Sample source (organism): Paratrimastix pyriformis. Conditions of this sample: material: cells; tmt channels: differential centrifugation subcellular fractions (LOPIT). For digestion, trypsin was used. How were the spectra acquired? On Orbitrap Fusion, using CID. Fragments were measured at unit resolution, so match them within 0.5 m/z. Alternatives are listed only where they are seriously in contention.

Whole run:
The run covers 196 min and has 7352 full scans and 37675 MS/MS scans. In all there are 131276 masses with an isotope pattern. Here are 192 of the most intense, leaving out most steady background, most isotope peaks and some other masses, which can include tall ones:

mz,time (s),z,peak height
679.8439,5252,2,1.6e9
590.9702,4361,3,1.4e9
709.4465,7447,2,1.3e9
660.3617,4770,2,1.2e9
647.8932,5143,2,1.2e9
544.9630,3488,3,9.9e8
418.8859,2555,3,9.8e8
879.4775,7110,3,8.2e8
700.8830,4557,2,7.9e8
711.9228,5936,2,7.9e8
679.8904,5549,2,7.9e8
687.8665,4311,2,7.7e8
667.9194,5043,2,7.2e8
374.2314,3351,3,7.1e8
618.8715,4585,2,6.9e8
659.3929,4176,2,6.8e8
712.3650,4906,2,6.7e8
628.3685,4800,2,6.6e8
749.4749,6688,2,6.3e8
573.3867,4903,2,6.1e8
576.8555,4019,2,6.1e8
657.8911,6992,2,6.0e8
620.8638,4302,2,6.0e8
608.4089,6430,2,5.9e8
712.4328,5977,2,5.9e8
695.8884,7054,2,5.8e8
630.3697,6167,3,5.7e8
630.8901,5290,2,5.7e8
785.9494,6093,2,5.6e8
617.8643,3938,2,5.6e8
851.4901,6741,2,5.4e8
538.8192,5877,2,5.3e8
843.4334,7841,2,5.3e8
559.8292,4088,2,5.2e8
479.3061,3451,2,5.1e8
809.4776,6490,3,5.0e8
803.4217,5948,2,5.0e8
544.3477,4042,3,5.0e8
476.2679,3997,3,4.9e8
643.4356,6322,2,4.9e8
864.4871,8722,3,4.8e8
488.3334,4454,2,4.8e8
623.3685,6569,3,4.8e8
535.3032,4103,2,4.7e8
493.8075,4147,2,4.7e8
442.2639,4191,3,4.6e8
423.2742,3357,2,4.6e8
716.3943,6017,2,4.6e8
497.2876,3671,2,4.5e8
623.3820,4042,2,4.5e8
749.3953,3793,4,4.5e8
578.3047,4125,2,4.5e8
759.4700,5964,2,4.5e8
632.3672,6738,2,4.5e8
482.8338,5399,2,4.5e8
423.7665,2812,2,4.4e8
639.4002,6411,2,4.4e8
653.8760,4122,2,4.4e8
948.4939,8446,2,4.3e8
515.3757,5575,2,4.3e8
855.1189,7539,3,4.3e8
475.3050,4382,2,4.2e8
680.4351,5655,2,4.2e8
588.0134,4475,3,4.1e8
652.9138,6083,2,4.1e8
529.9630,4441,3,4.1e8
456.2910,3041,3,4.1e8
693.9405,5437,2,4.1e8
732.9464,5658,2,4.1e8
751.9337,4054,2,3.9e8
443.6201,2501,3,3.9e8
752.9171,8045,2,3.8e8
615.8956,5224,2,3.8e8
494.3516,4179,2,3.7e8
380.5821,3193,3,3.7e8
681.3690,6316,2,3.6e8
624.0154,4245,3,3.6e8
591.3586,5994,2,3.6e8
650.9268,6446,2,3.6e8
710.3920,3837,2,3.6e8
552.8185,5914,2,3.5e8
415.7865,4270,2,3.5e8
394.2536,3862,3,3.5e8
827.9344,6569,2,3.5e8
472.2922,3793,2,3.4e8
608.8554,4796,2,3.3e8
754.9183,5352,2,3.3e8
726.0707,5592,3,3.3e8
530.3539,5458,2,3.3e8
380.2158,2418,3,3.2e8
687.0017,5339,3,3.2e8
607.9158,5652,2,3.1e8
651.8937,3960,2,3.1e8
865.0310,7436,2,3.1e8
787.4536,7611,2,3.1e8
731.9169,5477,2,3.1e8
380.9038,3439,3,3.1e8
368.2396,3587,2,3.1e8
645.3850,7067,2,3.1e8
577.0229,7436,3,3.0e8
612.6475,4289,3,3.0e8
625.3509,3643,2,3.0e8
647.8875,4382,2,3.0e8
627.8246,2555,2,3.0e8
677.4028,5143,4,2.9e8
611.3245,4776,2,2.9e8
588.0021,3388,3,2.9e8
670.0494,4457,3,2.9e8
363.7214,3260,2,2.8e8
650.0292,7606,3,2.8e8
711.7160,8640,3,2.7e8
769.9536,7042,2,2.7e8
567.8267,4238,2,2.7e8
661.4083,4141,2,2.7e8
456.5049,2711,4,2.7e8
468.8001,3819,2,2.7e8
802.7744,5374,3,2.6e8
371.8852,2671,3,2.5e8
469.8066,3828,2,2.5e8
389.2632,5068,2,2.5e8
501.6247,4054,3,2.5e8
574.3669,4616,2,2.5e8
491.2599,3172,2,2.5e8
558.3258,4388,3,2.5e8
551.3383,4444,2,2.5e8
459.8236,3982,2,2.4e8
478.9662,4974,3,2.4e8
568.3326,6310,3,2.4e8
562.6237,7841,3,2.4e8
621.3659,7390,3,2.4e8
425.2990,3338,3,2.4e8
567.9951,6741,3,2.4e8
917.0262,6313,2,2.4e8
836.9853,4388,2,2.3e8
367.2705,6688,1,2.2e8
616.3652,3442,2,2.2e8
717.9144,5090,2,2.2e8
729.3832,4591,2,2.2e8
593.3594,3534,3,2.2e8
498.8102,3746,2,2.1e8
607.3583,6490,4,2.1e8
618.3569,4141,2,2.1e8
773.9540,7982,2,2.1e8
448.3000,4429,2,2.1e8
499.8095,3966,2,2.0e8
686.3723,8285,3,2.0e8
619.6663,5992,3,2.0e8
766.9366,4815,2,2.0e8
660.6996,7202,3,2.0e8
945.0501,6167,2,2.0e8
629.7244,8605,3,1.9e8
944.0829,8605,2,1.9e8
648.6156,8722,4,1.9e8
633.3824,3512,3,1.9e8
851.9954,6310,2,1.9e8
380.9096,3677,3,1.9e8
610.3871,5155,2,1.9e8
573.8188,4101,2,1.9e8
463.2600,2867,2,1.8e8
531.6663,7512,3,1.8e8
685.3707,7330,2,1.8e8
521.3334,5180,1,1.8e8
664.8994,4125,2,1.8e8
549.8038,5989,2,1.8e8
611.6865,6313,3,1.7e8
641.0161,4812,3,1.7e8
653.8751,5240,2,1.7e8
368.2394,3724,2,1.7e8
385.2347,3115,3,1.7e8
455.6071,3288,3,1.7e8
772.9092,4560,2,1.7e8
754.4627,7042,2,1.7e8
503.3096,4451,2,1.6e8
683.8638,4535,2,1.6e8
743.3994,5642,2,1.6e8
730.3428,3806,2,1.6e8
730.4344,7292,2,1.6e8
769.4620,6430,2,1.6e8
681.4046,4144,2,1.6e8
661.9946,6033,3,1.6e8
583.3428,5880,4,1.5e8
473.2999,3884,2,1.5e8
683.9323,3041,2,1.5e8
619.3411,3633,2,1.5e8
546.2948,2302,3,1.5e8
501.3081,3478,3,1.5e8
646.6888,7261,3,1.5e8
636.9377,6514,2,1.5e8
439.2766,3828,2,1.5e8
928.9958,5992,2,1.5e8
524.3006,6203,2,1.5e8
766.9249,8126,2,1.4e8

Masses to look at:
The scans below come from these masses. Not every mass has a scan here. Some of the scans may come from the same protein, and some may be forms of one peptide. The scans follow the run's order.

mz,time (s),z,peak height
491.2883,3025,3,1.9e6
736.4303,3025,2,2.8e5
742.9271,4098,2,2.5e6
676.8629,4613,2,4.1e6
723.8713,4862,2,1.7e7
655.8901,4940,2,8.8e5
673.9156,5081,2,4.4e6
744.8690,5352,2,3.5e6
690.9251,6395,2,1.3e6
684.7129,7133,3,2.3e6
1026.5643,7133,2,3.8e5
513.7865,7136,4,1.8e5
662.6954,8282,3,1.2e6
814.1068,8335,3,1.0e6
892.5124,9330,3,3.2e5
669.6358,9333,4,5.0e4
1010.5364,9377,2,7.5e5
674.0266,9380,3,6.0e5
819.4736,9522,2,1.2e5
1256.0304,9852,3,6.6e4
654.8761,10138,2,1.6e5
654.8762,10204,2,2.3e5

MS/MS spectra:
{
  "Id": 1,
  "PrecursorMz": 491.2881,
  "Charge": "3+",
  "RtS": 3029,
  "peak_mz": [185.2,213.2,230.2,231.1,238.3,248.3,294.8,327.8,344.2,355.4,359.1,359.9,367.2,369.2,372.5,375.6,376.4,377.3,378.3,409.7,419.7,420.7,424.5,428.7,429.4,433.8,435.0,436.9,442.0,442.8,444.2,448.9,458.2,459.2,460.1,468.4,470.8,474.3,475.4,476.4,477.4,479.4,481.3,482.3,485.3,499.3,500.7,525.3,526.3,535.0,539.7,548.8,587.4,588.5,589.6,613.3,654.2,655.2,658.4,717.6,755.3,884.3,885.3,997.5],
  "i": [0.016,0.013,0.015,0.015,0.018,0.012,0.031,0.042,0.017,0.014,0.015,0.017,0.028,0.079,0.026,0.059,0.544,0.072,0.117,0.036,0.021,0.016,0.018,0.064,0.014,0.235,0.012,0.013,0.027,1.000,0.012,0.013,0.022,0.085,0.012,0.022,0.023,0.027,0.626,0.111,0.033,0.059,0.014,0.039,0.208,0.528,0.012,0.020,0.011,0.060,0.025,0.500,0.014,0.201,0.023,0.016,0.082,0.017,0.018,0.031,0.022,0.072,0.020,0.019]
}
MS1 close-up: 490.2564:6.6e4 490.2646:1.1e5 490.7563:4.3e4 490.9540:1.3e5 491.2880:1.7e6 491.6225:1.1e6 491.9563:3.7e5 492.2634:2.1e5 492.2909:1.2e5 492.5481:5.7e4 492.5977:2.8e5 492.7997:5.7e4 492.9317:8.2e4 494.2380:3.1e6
Ions assigned:
376.4,y1 +K[+229.1629]
475.4,y2 +V
588.5,y3 +L
294.8,y3++
717.6,y4 +E
409.7,y5++ +T
474.3,y6++ +E
367.2,b1 +[+229.1629]-H
468.4,b2 +T
525.3,b3 +G
654.2,b4 +E
327.8,b4++
755.3,b5 +T
378.3,b5++
884.3,b6 +E
442.8,b6++
499.3,b7++ +L
548.8,b8++ +V
433.8,b6-H2O++
485.3,p-H2O+++
377.3,y1 isotope
476.4,y2 isotope
589.6,y3 isotope
655.2,b4 isotope
885.3,b6 isotope
Best match: [+229.1629]-HTGETELVK[+229.1629]
Match confidence: confident
Close rivals: none close
From: Vacuolar protein sorting-associated protein 16 (PAPYR_4379, A0ABQ8UMW3)

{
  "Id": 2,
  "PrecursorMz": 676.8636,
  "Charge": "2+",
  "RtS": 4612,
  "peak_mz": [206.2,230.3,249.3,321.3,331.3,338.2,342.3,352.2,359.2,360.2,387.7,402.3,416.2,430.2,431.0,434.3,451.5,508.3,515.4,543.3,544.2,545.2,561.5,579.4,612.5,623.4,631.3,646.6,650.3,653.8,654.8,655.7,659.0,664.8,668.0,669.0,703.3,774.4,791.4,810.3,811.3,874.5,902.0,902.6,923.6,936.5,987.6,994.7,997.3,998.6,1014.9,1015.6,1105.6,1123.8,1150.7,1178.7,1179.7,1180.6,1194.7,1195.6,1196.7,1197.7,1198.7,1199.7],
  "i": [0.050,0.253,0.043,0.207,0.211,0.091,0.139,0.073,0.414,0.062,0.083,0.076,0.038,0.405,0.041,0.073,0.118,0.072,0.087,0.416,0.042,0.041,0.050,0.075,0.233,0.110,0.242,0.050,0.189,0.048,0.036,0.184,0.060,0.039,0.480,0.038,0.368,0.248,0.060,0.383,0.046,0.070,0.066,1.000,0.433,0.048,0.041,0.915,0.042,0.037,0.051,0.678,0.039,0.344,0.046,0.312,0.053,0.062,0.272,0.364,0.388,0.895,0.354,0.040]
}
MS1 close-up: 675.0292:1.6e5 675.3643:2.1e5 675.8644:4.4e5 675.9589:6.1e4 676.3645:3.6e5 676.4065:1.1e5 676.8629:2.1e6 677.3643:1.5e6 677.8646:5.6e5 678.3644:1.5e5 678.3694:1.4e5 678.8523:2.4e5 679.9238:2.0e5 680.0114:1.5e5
Ions assigned:
338.2,y2 +YR
451.5,y3 +I
579.4,y4 +Q
650.3,y5 +A
810.3,y6 +C[+57.0215]
923.6,y7 +L
994.7,y8 +A
359.2,b1 +[+229.1629]-E
430.2,b2 +A
543.3,b3 +L
703.3,b4 +C[+57.0215]
774.4,b5 +A
902.6,b6 +Q
1015.6,b7 +I
1178.7,b8 +Y
321.3,y2-NH3
434.3,y3-NH3
998.6,b7-NH3
331.3,a1
402.3,a2
515.4,a3
874.5,a6
987.6,a7
668.0,p-H2O++
360.2,b1 isotope
544.2,b3 isotope
811.3,y6 isotope
1179.7,b8 isotope
Best match: [+229.1629]-EALC[+57.0215]AQIYR
Match confidence: confident
Close rivals: none close
From: Vacuolar protein sorting-associated protein 16 (PAPYR_4379, A0ABQ8UMW3)

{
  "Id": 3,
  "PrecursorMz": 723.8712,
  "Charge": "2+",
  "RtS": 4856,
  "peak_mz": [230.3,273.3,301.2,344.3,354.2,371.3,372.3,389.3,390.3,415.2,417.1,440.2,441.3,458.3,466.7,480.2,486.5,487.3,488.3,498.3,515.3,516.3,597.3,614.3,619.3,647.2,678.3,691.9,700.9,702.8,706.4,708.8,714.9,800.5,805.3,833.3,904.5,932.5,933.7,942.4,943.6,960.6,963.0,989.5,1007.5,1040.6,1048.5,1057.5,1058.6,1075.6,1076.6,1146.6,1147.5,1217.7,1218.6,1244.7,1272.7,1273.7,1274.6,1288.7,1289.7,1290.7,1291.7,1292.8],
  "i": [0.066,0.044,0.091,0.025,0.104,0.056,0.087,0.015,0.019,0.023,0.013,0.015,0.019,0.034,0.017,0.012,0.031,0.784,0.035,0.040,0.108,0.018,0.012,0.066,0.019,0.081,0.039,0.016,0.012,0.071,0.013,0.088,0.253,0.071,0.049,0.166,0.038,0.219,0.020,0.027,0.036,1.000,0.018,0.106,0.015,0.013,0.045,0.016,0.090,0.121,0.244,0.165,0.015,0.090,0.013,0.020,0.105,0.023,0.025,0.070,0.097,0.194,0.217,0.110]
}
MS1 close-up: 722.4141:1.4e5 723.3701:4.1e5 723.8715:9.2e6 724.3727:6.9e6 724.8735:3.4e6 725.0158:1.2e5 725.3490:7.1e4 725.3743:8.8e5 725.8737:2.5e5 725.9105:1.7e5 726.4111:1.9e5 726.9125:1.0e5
Ions assigned:
371.3,y3 +PVR
458.3,y4 +S
515.3,y5 +G
614.3,y6 +V
800.5,y7 +W
960.6,y8 +C[+57.0215]
1075.6,y9 +D
1146.6,y10 +A
301.2,b1 +[+229.1629]-A
372.3,b2 +A
487.3,b3 +D
647.2,b4 +C[+57.0215]
833.3,b5 +W
932.5,b6 +V
989.5,b7 +G
1076.6,b8 +S
1272.7,b10 +PV
498.3,y5-NH3
942.4,y8-H2O
943.6,y8-NH3
1057.5,y9-H2O
273.3,a1
344.3,a2
805.3,a5
904.5,a6
1048.5,a8
1244.7,a10
354.2,b2-H2O or y3-NH3
1058.6,b8-H2O or y9-NH3
714.9,p-H2O++
488.3,b3 isotope
516.3,y5 isotope
1147.5,y10 isotope
1273.7,b10 isotope
Best match: [+229.1629]-AADC[+57.0215]WVGSPVR
Match confidence: confident
Close rivals: none close
From: Microtubule-associated protein (PAPYR_3485, A0ABQ8USV7)

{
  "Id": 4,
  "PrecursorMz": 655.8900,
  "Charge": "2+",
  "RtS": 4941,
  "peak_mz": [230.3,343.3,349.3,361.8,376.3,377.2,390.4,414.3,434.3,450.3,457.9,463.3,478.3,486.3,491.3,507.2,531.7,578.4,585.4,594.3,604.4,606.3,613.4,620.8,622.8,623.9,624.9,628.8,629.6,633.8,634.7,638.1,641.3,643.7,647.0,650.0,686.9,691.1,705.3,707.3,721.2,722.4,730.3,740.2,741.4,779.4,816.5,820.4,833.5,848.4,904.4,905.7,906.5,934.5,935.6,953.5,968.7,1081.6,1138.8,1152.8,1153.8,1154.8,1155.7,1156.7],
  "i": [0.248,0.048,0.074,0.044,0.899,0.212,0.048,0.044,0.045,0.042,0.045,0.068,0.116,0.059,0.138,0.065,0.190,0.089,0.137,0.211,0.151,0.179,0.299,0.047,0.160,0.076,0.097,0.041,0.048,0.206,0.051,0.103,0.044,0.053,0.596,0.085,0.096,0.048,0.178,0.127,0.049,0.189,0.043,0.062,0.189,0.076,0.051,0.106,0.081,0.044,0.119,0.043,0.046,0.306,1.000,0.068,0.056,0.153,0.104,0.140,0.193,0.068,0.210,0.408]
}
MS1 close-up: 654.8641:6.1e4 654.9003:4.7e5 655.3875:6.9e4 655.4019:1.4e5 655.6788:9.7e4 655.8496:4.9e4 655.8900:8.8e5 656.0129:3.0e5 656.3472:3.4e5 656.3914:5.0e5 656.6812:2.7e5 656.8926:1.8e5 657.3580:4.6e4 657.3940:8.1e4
Ions assigned: none
Best match: no reliable match

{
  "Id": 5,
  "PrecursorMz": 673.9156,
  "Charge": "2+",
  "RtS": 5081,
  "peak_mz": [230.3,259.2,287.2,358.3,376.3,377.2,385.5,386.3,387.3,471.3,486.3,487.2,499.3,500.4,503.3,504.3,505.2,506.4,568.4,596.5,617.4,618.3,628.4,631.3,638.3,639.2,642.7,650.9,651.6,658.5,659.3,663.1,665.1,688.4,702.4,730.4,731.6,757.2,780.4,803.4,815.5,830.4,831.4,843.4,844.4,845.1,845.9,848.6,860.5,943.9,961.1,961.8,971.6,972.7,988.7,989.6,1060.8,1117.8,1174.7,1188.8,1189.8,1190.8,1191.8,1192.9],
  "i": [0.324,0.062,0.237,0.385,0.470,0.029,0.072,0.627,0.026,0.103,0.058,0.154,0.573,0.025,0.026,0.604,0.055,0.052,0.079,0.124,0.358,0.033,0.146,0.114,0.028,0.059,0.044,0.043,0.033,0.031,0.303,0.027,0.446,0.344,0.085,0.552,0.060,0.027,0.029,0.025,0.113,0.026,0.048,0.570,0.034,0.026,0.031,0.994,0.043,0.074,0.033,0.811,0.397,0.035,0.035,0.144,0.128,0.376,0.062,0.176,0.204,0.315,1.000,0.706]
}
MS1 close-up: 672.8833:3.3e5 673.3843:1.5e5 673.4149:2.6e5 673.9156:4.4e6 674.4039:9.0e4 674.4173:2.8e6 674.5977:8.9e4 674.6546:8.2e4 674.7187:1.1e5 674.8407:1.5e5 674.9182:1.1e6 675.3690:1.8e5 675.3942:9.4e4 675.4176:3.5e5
Ions assigned:
376.3,y1 +K[+229.1629]
504.3,y2 +Q
617.4,y3 +I
688.4,y4 +A
848.6,y5 +C[+57.0215]
961.8,y6 +I
1060.8,y7 +V
287.2,b1 +[+229.1629]-G
386.3,b2 +V
499.3,b3 +I
659.3,b4 +C[+57.0215]
730.4,b5 +A
843.4,b6 +I
971.6,b7 +Q
487.2,y2-NH3
831.4,y5-NH3
259.2,a1
471.3,a3
631.3,a4
702.4,a5
815.5,a6
358.3,a2 or y1-H2O
665.1,p-H2O++
377.2,y1 isotope
387.3,b2 isotope
500.4,b3 isotope
505.2,y2 isotope
618.3,y3 isotope
844.4,b6 isotope
972.7,b7 isotope
Best match: [+229.1629]-GVIC[+57.0215]AIQK[+229.1629]
Match confidence: confident
Close rivals: none close
From: Exosome complex component RRP45B (PAPYR_1897, A0ABQ8URL1)

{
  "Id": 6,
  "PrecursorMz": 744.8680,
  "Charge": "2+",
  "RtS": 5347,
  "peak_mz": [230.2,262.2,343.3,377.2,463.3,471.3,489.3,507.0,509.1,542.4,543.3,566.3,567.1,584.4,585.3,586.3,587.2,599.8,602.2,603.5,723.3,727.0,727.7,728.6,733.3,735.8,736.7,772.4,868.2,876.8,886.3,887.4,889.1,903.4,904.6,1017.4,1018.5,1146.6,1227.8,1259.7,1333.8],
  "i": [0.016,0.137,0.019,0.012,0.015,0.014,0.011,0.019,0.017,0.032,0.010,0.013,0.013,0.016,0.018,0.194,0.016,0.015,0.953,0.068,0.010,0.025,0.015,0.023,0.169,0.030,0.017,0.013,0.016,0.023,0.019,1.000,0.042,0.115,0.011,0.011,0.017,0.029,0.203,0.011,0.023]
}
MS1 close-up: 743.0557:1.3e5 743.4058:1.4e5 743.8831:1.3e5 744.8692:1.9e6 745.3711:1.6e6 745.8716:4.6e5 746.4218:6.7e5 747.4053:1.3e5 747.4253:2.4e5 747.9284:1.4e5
Ions assigned:
262.2,y2 +SR
602.2,y5 +PQD
903.4,y7 +WD
1146.6,y10 +GAD
586.3,b4
887.4,b6 +WD
1227.8,b9 +PQD
735.8,p-H2O++
587.2,b4 isotope
904.6,y7 isotope
Best match: [+229.1629]-LGADWDPQDSR
Match confidence: confident
Close rivals: none close
From: Vacuolar protein sorting-associated protein 16 (PAPYR_4379, A0ABQ8UMW3)

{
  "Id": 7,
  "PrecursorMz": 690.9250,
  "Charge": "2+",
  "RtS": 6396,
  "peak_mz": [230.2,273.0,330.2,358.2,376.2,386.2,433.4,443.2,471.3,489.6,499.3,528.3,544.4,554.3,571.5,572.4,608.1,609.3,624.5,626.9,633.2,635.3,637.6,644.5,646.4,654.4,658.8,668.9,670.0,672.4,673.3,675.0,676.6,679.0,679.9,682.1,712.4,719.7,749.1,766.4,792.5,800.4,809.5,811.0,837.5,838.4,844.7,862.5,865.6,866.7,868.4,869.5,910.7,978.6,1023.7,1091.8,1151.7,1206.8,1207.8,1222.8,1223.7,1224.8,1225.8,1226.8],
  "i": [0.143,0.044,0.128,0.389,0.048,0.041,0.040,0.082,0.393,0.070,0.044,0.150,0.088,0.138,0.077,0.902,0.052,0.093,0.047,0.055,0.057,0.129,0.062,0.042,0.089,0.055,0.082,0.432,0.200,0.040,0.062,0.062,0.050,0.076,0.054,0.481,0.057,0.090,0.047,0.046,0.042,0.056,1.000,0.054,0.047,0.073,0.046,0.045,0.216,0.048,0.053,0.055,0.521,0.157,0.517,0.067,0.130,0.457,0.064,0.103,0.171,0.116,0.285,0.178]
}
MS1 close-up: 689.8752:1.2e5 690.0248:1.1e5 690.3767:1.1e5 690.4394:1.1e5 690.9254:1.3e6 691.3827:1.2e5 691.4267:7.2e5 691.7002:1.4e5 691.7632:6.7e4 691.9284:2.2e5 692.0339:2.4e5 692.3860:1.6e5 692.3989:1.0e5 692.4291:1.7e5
Ions assigned:
712.4,y6
809.5,y7 +P
910.7,y8 +T
1023.7,y9 +L
358.2,b1 +[+229.1629]-Q
471.3,b2 +L
572.4,b3 +T
766.4,b5 +PP
865.6,b6 +V
978.6,b7 +L
1091.8,b8 +L
1206.8,b9 +D
273.0,y2-NH3
386.2,y3-NH3
499.3,y4-NH3
792.5,y7-NH3
554.3,b3-H2O
330.2,a1
443.2,a2
544.4,a3
837.5,a6
682.1,p-H2O++
866.7,b6 isotope
1207.8,b9 isotope
Best match: [+229.1629]-QLTPPVLLDR
Match confidence: confident
Close rivals: none close
From: Vacuolar protein sorting-associated protein 16 (PAPYR_4379, A0ABQ8UMW3)

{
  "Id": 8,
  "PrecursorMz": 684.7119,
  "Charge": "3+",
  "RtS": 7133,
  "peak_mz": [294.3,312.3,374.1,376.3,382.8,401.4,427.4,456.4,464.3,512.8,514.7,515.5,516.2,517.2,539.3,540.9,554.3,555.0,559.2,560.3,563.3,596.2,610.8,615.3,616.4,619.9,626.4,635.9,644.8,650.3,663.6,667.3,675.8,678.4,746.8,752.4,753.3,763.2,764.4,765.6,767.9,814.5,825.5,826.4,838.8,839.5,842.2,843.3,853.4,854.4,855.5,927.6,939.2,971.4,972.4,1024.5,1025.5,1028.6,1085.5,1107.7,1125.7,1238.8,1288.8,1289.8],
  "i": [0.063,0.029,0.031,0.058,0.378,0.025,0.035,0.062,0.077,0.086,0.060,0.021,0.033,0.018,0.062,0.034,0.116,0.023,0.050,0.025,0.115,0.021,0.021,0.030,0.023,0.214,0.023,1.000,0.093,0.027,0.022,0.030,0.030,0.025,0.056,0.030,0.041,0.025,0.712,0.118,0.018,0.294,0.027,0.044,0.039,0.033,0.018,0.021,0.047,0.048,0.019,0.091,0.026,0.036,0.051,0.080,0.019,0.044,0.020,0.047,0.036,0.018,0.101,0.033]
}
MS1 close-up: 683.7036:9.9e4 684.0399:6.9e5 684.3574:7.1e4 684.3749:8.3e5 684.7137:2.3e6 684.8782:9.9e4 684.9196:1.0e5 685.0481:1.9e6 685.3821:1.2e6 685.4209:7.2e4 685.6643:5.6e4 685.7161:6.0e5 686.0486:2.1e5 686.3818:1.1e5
Ions assigned:
376.3,y1 +K[+229.1629]
539.3,y2 +Y
764.4,y4 +PQ
382.8,y4++
927.6,y5 +Y
464.3,y5++
1028.6,y6 +T
1238.8,y8 +PI
619.9,y8++
854.4,y13++
626.4,b4
814.5,b6 +GM
456.4,b7++ +P
1024.5,b8 +I
512.8,b8++
1125.7,b9 +T
563.3,b9++
1288.8,b10 +Y
644.8,b10++
554.3,b9-H2O++
635.9,b10-H2O++
765.6,y4 isotope
1025.5,b8 isotope
1289.8,b10 isotope
Best match: [+229.1629]-DPAIGMPITYPQYK[+229.1629]
Match confidence: confident
Close rivals: none close
From: Vacuolar protein sorting-associated protein 16 (PAPYR_4379, A0ABQ8UMW3)

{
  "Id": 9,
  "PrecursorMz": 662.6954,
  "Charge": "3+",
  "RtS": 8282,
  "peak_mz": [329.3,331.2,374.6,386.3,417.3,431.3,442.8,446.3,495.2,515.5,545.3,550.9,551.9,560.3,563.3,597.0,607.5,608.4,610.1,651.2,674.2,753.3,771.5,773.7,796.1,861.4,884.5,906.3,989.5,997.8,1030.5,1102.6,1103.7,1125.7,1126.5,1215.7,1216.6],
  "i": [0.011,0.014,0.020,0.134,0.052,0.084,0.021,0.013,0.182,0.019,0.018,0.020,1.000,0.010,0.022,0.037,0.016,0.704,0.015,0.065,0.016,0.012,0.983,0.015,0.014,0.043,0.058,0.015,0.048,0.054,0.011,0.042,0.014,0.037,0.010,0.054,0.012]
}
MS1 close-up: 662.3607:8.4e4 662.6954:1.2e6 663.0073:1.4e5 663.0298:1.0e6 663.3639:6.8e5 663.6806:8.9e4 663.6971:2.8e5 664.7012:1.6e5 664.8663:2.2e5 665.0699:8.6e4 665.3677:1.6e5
Ions assigned:
331.2,y3 +GVR
771.5,y7
386.3,y7++
884.5,y8 +L
442.8,y8++
997.8,y9 +L
1125.7,y10 +Q
563.3,y10++
651.2,b3 +[+229.1629]-FNC[+57.0215]
861.4,b5 +PI
431.3,b5++
989.5,b6 +Q
495.2,b6++
1102.6,b7 +L
551.9,b7++
1215.7,b8 +L
608.4,b8++
1103.7,b7 isotope
1126.5,y10 isotope
1216.6,b8 isotope
Best match: [+229.1629]-FNC[+57.0215]PIQLLPEVDGVR
Match confidence: confident
Close rivals: none close
From: Vacuolar protein sorting-associated protein 16 (PAPYR_4379, A0ABQ8UMW3)

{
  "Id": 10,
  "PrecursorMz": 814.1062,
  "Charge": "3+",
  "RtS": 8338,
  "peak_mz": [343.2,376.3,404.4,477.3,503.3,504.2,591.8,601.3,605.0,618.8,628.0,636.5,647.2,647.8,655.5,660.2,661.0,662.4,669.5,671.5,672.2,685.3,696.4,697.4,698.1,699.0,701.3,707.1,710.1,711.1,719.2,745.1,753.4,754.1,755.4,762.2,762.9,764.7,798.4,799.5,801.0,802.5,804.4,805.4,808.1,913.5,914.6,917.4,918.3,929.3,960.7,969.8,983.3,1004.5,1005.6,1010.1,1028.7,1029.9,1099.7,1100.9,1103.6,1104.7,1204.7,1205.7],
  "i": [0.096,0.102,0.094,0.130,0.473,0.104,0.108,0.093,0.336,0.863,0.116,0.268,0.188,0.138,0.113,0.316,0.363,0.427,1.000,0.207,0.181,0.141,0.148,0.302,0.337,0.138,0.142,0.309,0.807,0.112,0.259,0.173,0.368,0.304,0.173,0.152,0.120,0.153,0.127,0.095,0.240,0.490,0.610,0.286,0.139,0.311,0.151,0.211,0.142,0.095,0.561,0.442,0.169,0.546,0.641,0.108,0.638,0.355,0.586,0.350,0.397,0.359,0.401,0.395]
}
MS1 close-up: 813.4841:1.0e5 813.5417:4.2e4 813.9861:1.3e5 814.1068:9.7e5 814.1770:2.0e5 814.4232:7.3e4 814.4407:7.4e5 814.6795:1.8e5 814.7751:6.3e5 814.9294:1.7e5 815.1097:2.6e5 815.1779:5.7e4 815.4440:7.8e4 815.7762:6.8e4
Ions assigned:
404.4,y4
503.3,y5 +V
804.4,y7 +WD
917.4,y8 +L
1004.5,y9 +S
1103.6,y10 +V
1204.7,y11 +T
671.5,y12++ +H
707.1,y13++ +A
764.7,y14++ +D
605.0,y17+++ +GID
343.2,b1 +[+229.1629]-L
913.5,b7
1028.7,b8 +D
1099.7,b9 +A
618.8,b10++ +H
669.5,b11++ +T
719.2,b12++ +V
762.9,b13++ +S
969.8,b16++ +LWD
755.4,y14-H2O++
1010.1,b17-H2O++
808.1,p-H2O+++
504.2,y5 isotope
805.4,y7 isotope
914.6,b7 isotope
918.3,y8 isotope
Best match: [+229.1629]-LVSVGIDDAHTVSLWDVATGR
Match confidence: confident
Close rivals: none close
From: Microtubule-associated protein (PAPYR_3485, A0ABQ8USV7)

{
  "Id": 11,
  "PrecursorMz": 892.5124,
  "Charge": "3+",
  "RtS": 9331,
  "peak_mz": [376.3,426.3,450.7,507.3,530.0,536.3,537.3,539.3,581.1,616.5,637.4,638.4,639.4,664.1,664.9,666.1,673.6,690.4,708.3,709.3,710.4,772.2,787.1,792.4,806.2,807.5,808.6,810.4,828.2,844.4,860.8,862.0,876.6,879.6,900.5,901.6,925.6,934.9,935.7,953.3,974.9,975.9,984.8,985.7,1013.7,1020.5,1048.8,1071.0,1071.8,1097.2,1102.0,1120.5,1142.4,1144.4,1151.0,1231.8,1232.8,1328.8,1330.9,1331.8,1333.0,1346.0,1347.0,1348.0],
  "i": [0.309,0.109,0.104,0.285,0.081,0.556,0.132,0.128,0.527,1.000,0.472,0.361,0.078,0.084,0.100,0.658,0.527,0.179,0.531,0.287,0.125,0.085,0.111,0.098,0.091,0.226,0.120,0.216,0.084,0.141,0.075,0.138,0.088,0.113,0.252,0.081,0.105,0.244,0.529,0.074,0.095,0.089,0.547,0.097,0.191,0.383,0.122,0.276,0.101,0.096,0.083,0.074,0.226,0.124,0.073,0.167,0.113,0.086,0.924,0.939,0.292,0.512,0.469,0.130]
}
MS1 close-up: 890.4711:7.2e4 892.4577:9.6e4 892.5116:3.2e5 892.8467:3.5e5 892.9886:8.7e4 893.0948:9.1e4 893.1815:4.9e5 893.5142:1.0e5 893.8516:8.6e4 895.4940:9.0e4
Ions assigned:
376.3,y1 +K[+229.1629]
536.3,y2 +C[+57.0215]
637.4,y3 +T
708.3,y4 +A
807.5,y5 +V
1346.0,y10
673.6,y10++
953.3,y15++
900.5,b6
1013.7,b7 +I
616.5,b9++ +FA
1330.9,b10 +V
666.1,b10++
934.9,b15++
984.8,b16++ +V
1020.5,b17++ +A
690.4,y4-H2O
879.6,y14-H2O++
539.3,b3-H2O
537.3,y2 isotope
709.3,y4 isotope
808.6,y5 isotope
901.6,b6 isotope
1331.8,b10 isotope
1347.0,y10 isotope
Best match: [+229.1629]-QAQTIEIFAVPSLQLVATC[+57.0215]K[+229.1629]
Match confidence: confident
Close rivals: none close
From: Microtubule-associated protein (PAPYR_3485, A0ABQ8USV7)

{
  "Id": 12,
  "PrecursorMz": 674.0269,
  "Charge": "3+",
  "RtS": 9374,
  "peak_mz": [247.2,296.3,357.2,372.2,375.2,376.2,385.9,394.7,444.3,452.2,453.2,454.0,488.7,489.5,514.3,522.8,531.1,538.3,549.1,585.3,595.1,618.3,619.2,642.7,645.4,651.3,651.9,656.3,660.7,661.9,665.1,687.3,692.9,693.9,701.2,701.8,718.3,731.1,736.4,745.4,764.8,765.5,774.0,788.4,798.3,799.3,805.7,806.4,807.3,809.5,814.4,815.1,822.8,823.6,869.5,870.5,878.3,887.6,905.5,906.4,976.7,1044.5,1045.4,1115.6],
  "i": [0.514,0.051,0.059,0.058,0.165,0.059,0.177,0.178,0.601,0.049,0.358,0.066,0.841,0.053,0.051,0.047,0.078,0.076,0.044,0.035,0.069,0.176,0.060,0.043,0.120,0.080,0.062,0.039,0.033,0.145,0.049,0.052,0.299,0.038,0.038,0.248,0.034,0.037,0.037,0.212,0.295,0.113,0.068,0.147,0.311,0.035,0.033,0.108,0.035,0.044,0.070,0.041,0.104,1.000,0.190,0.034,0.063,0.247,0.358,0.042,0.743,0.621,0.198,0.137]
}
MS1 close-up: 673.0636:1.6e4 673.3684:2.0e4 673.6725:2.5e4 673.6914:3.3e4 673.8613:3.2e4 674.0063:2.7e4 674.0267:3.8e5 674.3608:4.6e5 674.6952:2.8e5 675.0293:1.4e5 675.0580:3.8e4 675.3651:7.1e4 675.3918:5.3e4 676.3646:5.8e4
Ions assigned:
247.2,y2 +PM
375.2,y3 +Q
618.3,y6 +SGV
1044.5,y10
1115.6,y11 +A
806.4,b6
905.5,b7 +V
976.7,b8 +A
645.4,b11++ +PDT
701.8,b12++ +L
745.4,b13++ +S
774.0,b14++ +G
823.6,b15++ +V
357.2,y3-H2O
788.4,b6-H2O
692.9,b12-H2O++
887.6,b7-H2O or b16++
376.2,y3 isotope
619.2,y6 isotope
807.3,b6 isotope
906.4,b7 isotope
1045.4,y10 isotope
Best match: [+229.1629]-GLFGTTVAPDTLSGVQPM
Match confidence: fairly confident
Close rivals: none close
From: Microtubule-associated protein (PAPYR_3485, A0ABQ8USV7)

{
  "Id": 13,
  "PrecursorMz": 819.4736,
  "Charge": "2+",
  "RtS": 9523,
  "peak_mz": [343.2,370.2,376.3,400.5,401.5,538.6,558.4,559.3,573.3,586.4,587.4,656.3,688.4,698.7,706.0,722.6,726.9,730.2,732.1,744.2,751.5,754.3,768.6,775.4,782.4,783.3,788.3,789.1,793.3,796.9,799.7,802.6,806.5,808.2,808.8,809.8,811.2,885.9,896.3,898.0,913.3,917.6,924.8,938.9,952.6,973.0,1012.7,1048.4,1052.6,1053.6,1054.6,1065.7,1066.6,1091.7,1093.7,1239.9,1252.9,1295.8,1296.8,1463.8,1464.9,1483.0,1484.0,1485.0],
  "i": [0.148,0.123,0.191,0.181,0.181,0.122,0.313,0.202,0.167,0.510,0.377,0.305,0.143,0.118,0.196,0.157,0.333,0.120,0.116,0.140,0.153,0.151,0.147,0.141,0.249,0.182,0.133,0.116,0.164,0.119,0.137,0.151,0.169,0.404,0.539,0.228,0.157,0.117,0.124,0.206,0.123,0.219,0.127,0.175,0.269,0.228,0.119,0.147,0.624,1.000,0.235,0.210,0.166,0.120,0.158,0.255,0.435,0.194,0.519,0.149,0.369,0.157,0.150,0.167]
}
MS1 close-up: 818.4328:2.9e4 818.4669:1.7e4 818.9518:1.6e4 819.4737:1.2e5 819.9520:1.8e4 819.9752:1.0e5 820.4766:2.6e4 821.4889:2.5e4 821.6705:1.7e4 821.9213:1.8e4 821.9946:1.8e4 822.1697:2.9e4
Ions assigned:
573.3,y4
1052.6,y9
1295.8,y11 +GW
343.2,b1 +[+229.1629]-I
400.5,b2 +G
586.4,b3 +W
952.6,b7
1065.7,b8 +I
1463.8,b11 +WPD
558.4,a3
1066.6,b8 isotope
Best match: [+229.1629]-IGWPVLGIWPDR
Match confidence: confident
Close rivals: none close
From: Microtubule-associated protein (PAPYR_3485, A0ABQ8USV7)

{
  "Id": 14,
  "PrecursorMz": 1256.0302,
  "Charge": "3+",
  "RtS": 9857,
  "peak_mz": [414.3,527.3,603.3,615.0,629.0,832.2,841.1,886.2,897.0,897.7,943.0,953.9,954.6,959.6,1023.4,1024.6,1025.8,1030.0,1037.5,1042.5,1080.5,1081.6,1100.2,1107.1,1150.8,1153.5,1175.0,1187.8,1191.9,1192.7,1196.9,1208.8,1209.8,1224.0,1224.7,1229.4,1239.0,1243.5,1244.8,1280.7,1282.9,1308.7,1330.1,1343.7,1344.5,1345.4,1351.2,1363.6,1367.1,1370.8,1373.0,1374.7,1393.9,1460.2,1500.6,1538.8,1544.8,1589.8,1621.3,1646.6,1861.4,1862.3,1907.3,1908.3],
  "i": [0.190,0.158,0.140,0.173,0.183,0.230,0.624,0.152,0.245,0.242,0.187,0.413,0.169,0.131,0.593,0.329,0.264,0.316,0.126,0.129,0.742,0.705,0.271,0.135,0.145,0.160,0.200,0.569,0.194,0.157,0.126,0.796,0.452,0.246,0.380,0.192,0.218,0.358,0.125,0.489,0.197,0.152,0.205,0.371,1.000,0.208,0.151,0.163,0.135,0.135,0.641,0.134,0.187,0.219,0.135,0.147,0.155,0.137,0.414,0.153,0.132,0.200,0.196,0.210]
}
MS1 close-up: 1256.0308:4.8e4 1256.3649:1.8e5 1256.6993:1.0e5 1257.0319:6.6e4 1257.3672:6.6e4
Ions assigned:
1023.4,y11
1080.5,y12 +G
1208.8,y13 +Q
1175.0,y23++
1367.1,y27++
1538.8,y30++ +STR
414.3,b2 +[+229.1629]-IA
527.3,b3 +L
897.0,b14++
953.9,b15++ +L
1187.8,b19++
1343.7,b22++ +AIQ
1374.7,y15-H2O
1460.2,b25-H2O++
1024.6,y11 isotope
1209.8,y13 isotope
Best match: [+229.1629]-IALYSTRPNATFDLLPIEEAIQGPPGAGGLVSLR
Match confidence: fairly confident
Close rivals: none close
From: Aladin (PAPYR_3242, A0ABQ8UN41)

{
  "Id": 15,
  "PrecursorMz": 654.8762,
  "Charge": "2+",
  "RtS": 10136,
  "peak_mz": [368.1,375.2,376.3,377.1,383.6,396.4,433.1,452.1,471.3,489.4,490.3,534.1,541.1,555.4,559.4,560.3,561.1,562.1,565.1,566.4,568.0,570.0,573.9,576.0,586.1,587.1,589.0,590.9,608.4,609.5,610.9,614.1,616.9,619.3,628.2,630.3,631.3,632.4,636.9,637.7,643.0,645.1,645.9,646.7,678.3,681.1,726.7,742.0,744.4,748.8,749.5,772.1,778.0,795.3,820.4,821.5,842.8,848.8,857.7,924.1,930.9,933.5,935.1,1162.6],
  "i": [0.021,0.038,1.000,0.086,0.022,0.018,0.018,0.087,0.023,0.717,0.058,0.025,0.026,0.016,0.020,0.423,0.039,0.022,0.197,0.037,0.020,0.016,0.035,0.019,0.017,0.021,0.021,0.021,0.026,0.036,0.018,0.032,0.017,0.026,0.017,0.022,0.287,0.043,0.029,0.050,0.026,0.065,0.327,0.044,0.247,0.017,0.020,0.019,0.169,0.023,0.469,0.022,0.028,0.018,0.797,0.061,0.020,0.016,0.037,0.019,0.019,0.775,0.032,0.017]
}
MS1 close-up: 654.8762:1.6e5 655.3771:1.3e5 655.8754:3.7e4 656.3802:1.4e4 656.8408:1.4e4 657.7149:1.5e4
Ions assigned:
376.3,y1 +K[+229.1629]
489.4,y2 +L
560.3,y3 +A
631.3,y4 +A
744.4,y5 +L
857.7,y6 +L
452.1,b3 +[+42.0106]-M[+15.9949]DF
565.1,b4 +L
678.3,b5 +L
749.5,b6 +A
820.4,b7 +A
933.5,b8 +L
471.3,y2-H2O
645.9,p-H2O++
377.1,y1 isotope
490.3,y2 isotope
632.4,y4 isotope
821.5,b7 isotope
Best match: [+42.0106]-M[+15.9949]DFLLAALK[+229.1629]
Match confidence: confident
Close rivals: none close
From: Exosome complex component RRP45B (PAPYR_1897, A0ABQ8URL1)

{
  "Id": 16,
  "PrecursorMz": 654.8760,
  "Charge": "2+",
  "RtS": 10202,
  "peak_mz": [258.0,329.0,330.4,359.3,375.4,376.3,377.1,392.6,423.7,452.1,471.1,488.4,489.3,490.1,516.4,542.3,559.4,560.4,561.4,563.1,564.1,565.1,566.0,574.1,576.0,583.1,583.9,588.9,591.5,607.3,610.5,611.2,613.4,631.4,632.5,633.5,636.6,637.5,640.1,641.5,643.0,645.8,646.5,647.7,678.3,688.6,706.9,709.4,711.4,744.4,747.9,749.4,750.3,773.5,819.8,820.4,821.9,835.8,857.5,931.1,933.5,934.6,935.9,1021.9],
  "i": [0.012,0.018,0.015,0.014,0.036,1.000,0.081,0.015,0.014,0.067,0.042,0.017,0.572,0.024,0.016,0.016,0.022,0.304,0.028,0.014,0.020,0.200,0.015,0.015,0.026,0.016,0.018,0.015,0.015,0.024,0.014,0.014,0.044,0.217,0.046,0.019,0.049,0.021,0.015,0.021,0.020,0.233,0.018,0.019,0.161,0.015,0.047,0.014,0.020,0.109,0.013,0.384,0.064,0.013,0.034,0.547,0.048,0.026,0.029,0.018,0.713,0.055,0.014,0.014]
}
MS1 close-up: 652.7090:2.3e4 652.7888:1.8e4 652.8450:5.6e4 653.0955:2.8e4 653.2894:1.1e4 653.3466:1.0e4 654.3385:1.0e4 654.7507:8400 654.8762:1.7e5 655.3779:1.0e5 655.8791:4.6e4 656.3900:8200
The same precursor as scan 15. The peaks in common include that scan's b7, b8, y1, y2, y3, y4, y5 and y6.
Ions assigned:
376.3,y1 +K[+229.1629]
489.3,y2 +L
560.4,y3 +A
631.4,y4 +A
744.4,y5 +L
857.5,y6 +L
452.1,b3 +[+42.0106]-M[+15.9949]DF
565.1,b4 +L
678.3,b5 +L
749.4,b6 +A
820.4,b7 +A
933.5,b8 +L
613.4,y4-H2O
645.8,p-H2O++
377.1,y1 isotope
561.4,y3 isotope
566.0,b4 isotope
632.5,y4 isotope
750.3,b6 isotope
934.6,b8 isotope
Best match: [+42.0106]-M[+15.9949]DFLLAALK[+229.1629]
Match confidence: confident
Close rivals: none close
From: Exosome complex component RRP45B (PAPYR_1897, A0ABQ8URL1)

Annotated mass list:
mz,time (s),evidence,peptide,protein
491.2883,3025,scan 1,[+229.1629]-HTGETELVK[+229.1629],Vacuolar protein sorting-associated protein 16 (A0ABQ8UMW3)
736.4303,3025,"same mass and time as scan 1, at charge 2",[+229.1629]-HTGETELVK[+229.1629],Vacuolar protein sorting-associated protein 16 (A0ABQ8UMW3)
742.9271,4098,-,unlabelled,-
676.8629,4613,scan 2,[+229.1629]-EALC[+57.0215]AQIYR,Vacuolar protein sorting-associated protein 16 (A0ABQ8UMW3)
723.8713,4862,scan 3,[+229.1629]-AADC[+57.0215]WVGSPVR,Microtubule-associated protein (A0ABQ8USV7)
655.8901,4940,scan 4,unlabelled,-
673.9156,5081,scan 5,[+229.1629]-GVIC[+57.0215]AIQK[+229.1629],Exosome complex component RRP45B (A0ABQ8URL1)
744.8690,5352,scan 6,[+229.1629]-LGADWDPQDSR,Vacuolar protein sorting-associated protein 16 (A0ABQ8UMW3)
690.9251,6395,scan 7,[+229.1629]-QLTPPVLLDR,Vacuolar protein sorting-associated protein 16 (A0ABQ8UMW3)
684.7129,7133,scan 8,[+229.1629]-DPAIGMPITYPQYK[+229.1629],Vacuolar protein sorting-associated protein 16 (A0ABQ8UMW3)
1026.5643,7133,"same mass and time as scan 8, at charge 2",[+229.1629]-DPAIGMPITYPQYK[+229.1629],Vacuolar protein sorting-associated protein 16 (A0ABQ8UMW3)
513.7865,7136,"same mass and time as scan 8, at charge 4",[+229.1629]-DPAIGMPITYPQYK[+229.1629],Vacuolar protein sorting-associated protein 16 (A0ABQ8UMW3)
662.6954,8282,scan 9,[+229.1629]-FNC[+57.0215]PIQLLPEVDGVR,Vacuolar protein sorting-associated protein 16 (A0ABQ8UMW3)
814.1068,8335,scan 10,[+229.1629]-LVSVGIDDAHTVSLWDVATGR,Microtubule-associated protein (A0ABQ8USV7)
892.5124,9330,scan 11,[+229.1629]-QAQTIEIFAVPSLQLVATC[+57.0215]K[+229.1629],Microtubule-associated protein (A0ABQ8USV7)
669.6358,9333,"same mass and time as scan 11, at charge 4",[+229.1629]-QAQTIEIFAVPSLQLVATC[+57.0215]K[+229.1629],Microtubule-associated protein (A0ABQ8USV7)
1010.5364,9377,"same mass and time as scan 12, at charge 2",[+229.1629]-GLFGTTVAPDTLSGVQPM,Microtubule-associated protein (A0ABQ8USV7)
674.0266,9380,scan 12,[+229.1629]-GLFGTTVAPDTLSGVQPM,Microtubule-associated protein (A0ABQ8USV7)
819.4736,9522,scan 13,[+229.1629]-IGWPVLGIWPDR,Microtubule-associated protein (A0ABQ8USV7)
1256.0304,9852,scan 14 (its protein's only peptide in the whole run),[+229.1629]-IALYSTRPNATFDLLPIEEAIQGPPGAGGLVSLR,Aladin (A0ABQ8UN41) (rests on one peptide)
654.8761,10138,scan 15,[+42.0106]-M[+15.9949]DFLLAALK[+229.1629],Exosome complex component RRP45B (A0ABQ8URL1)
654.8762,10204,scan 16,[+42.0106]-M[+15.9949]DFLLAALK[+229.1629],Exosome complex component RRP45B (A0ABQ8URL1)

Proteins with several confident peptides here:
- Scans 1, 2, 6, 7, 8 and 9: 6 peptides of Vacuolar protein sorting-associated protein 16 (PAPYR_4379, A0ABQ8UMW3). These scans cover residues 305-319, 425-448, 493-501, 653-663 and 687-695 of its 873 residues.
- Scans 3, 10, 11, 12 and 13: 5 peptides of Microtubule-associated protein (PAPYR_3485, A0ABQ8USV7). These scans cover residues 292-312, 360-377, 440-450, 673-692 and 748-759 of its 841 residues.
- Scans 5, 15 and 16: 2 peptides of Exosome complex component RRP45B (PAPYR_1897, A0ABQ8URL1). These scans cover residues 1-9 and 219-226 of its 376 residues.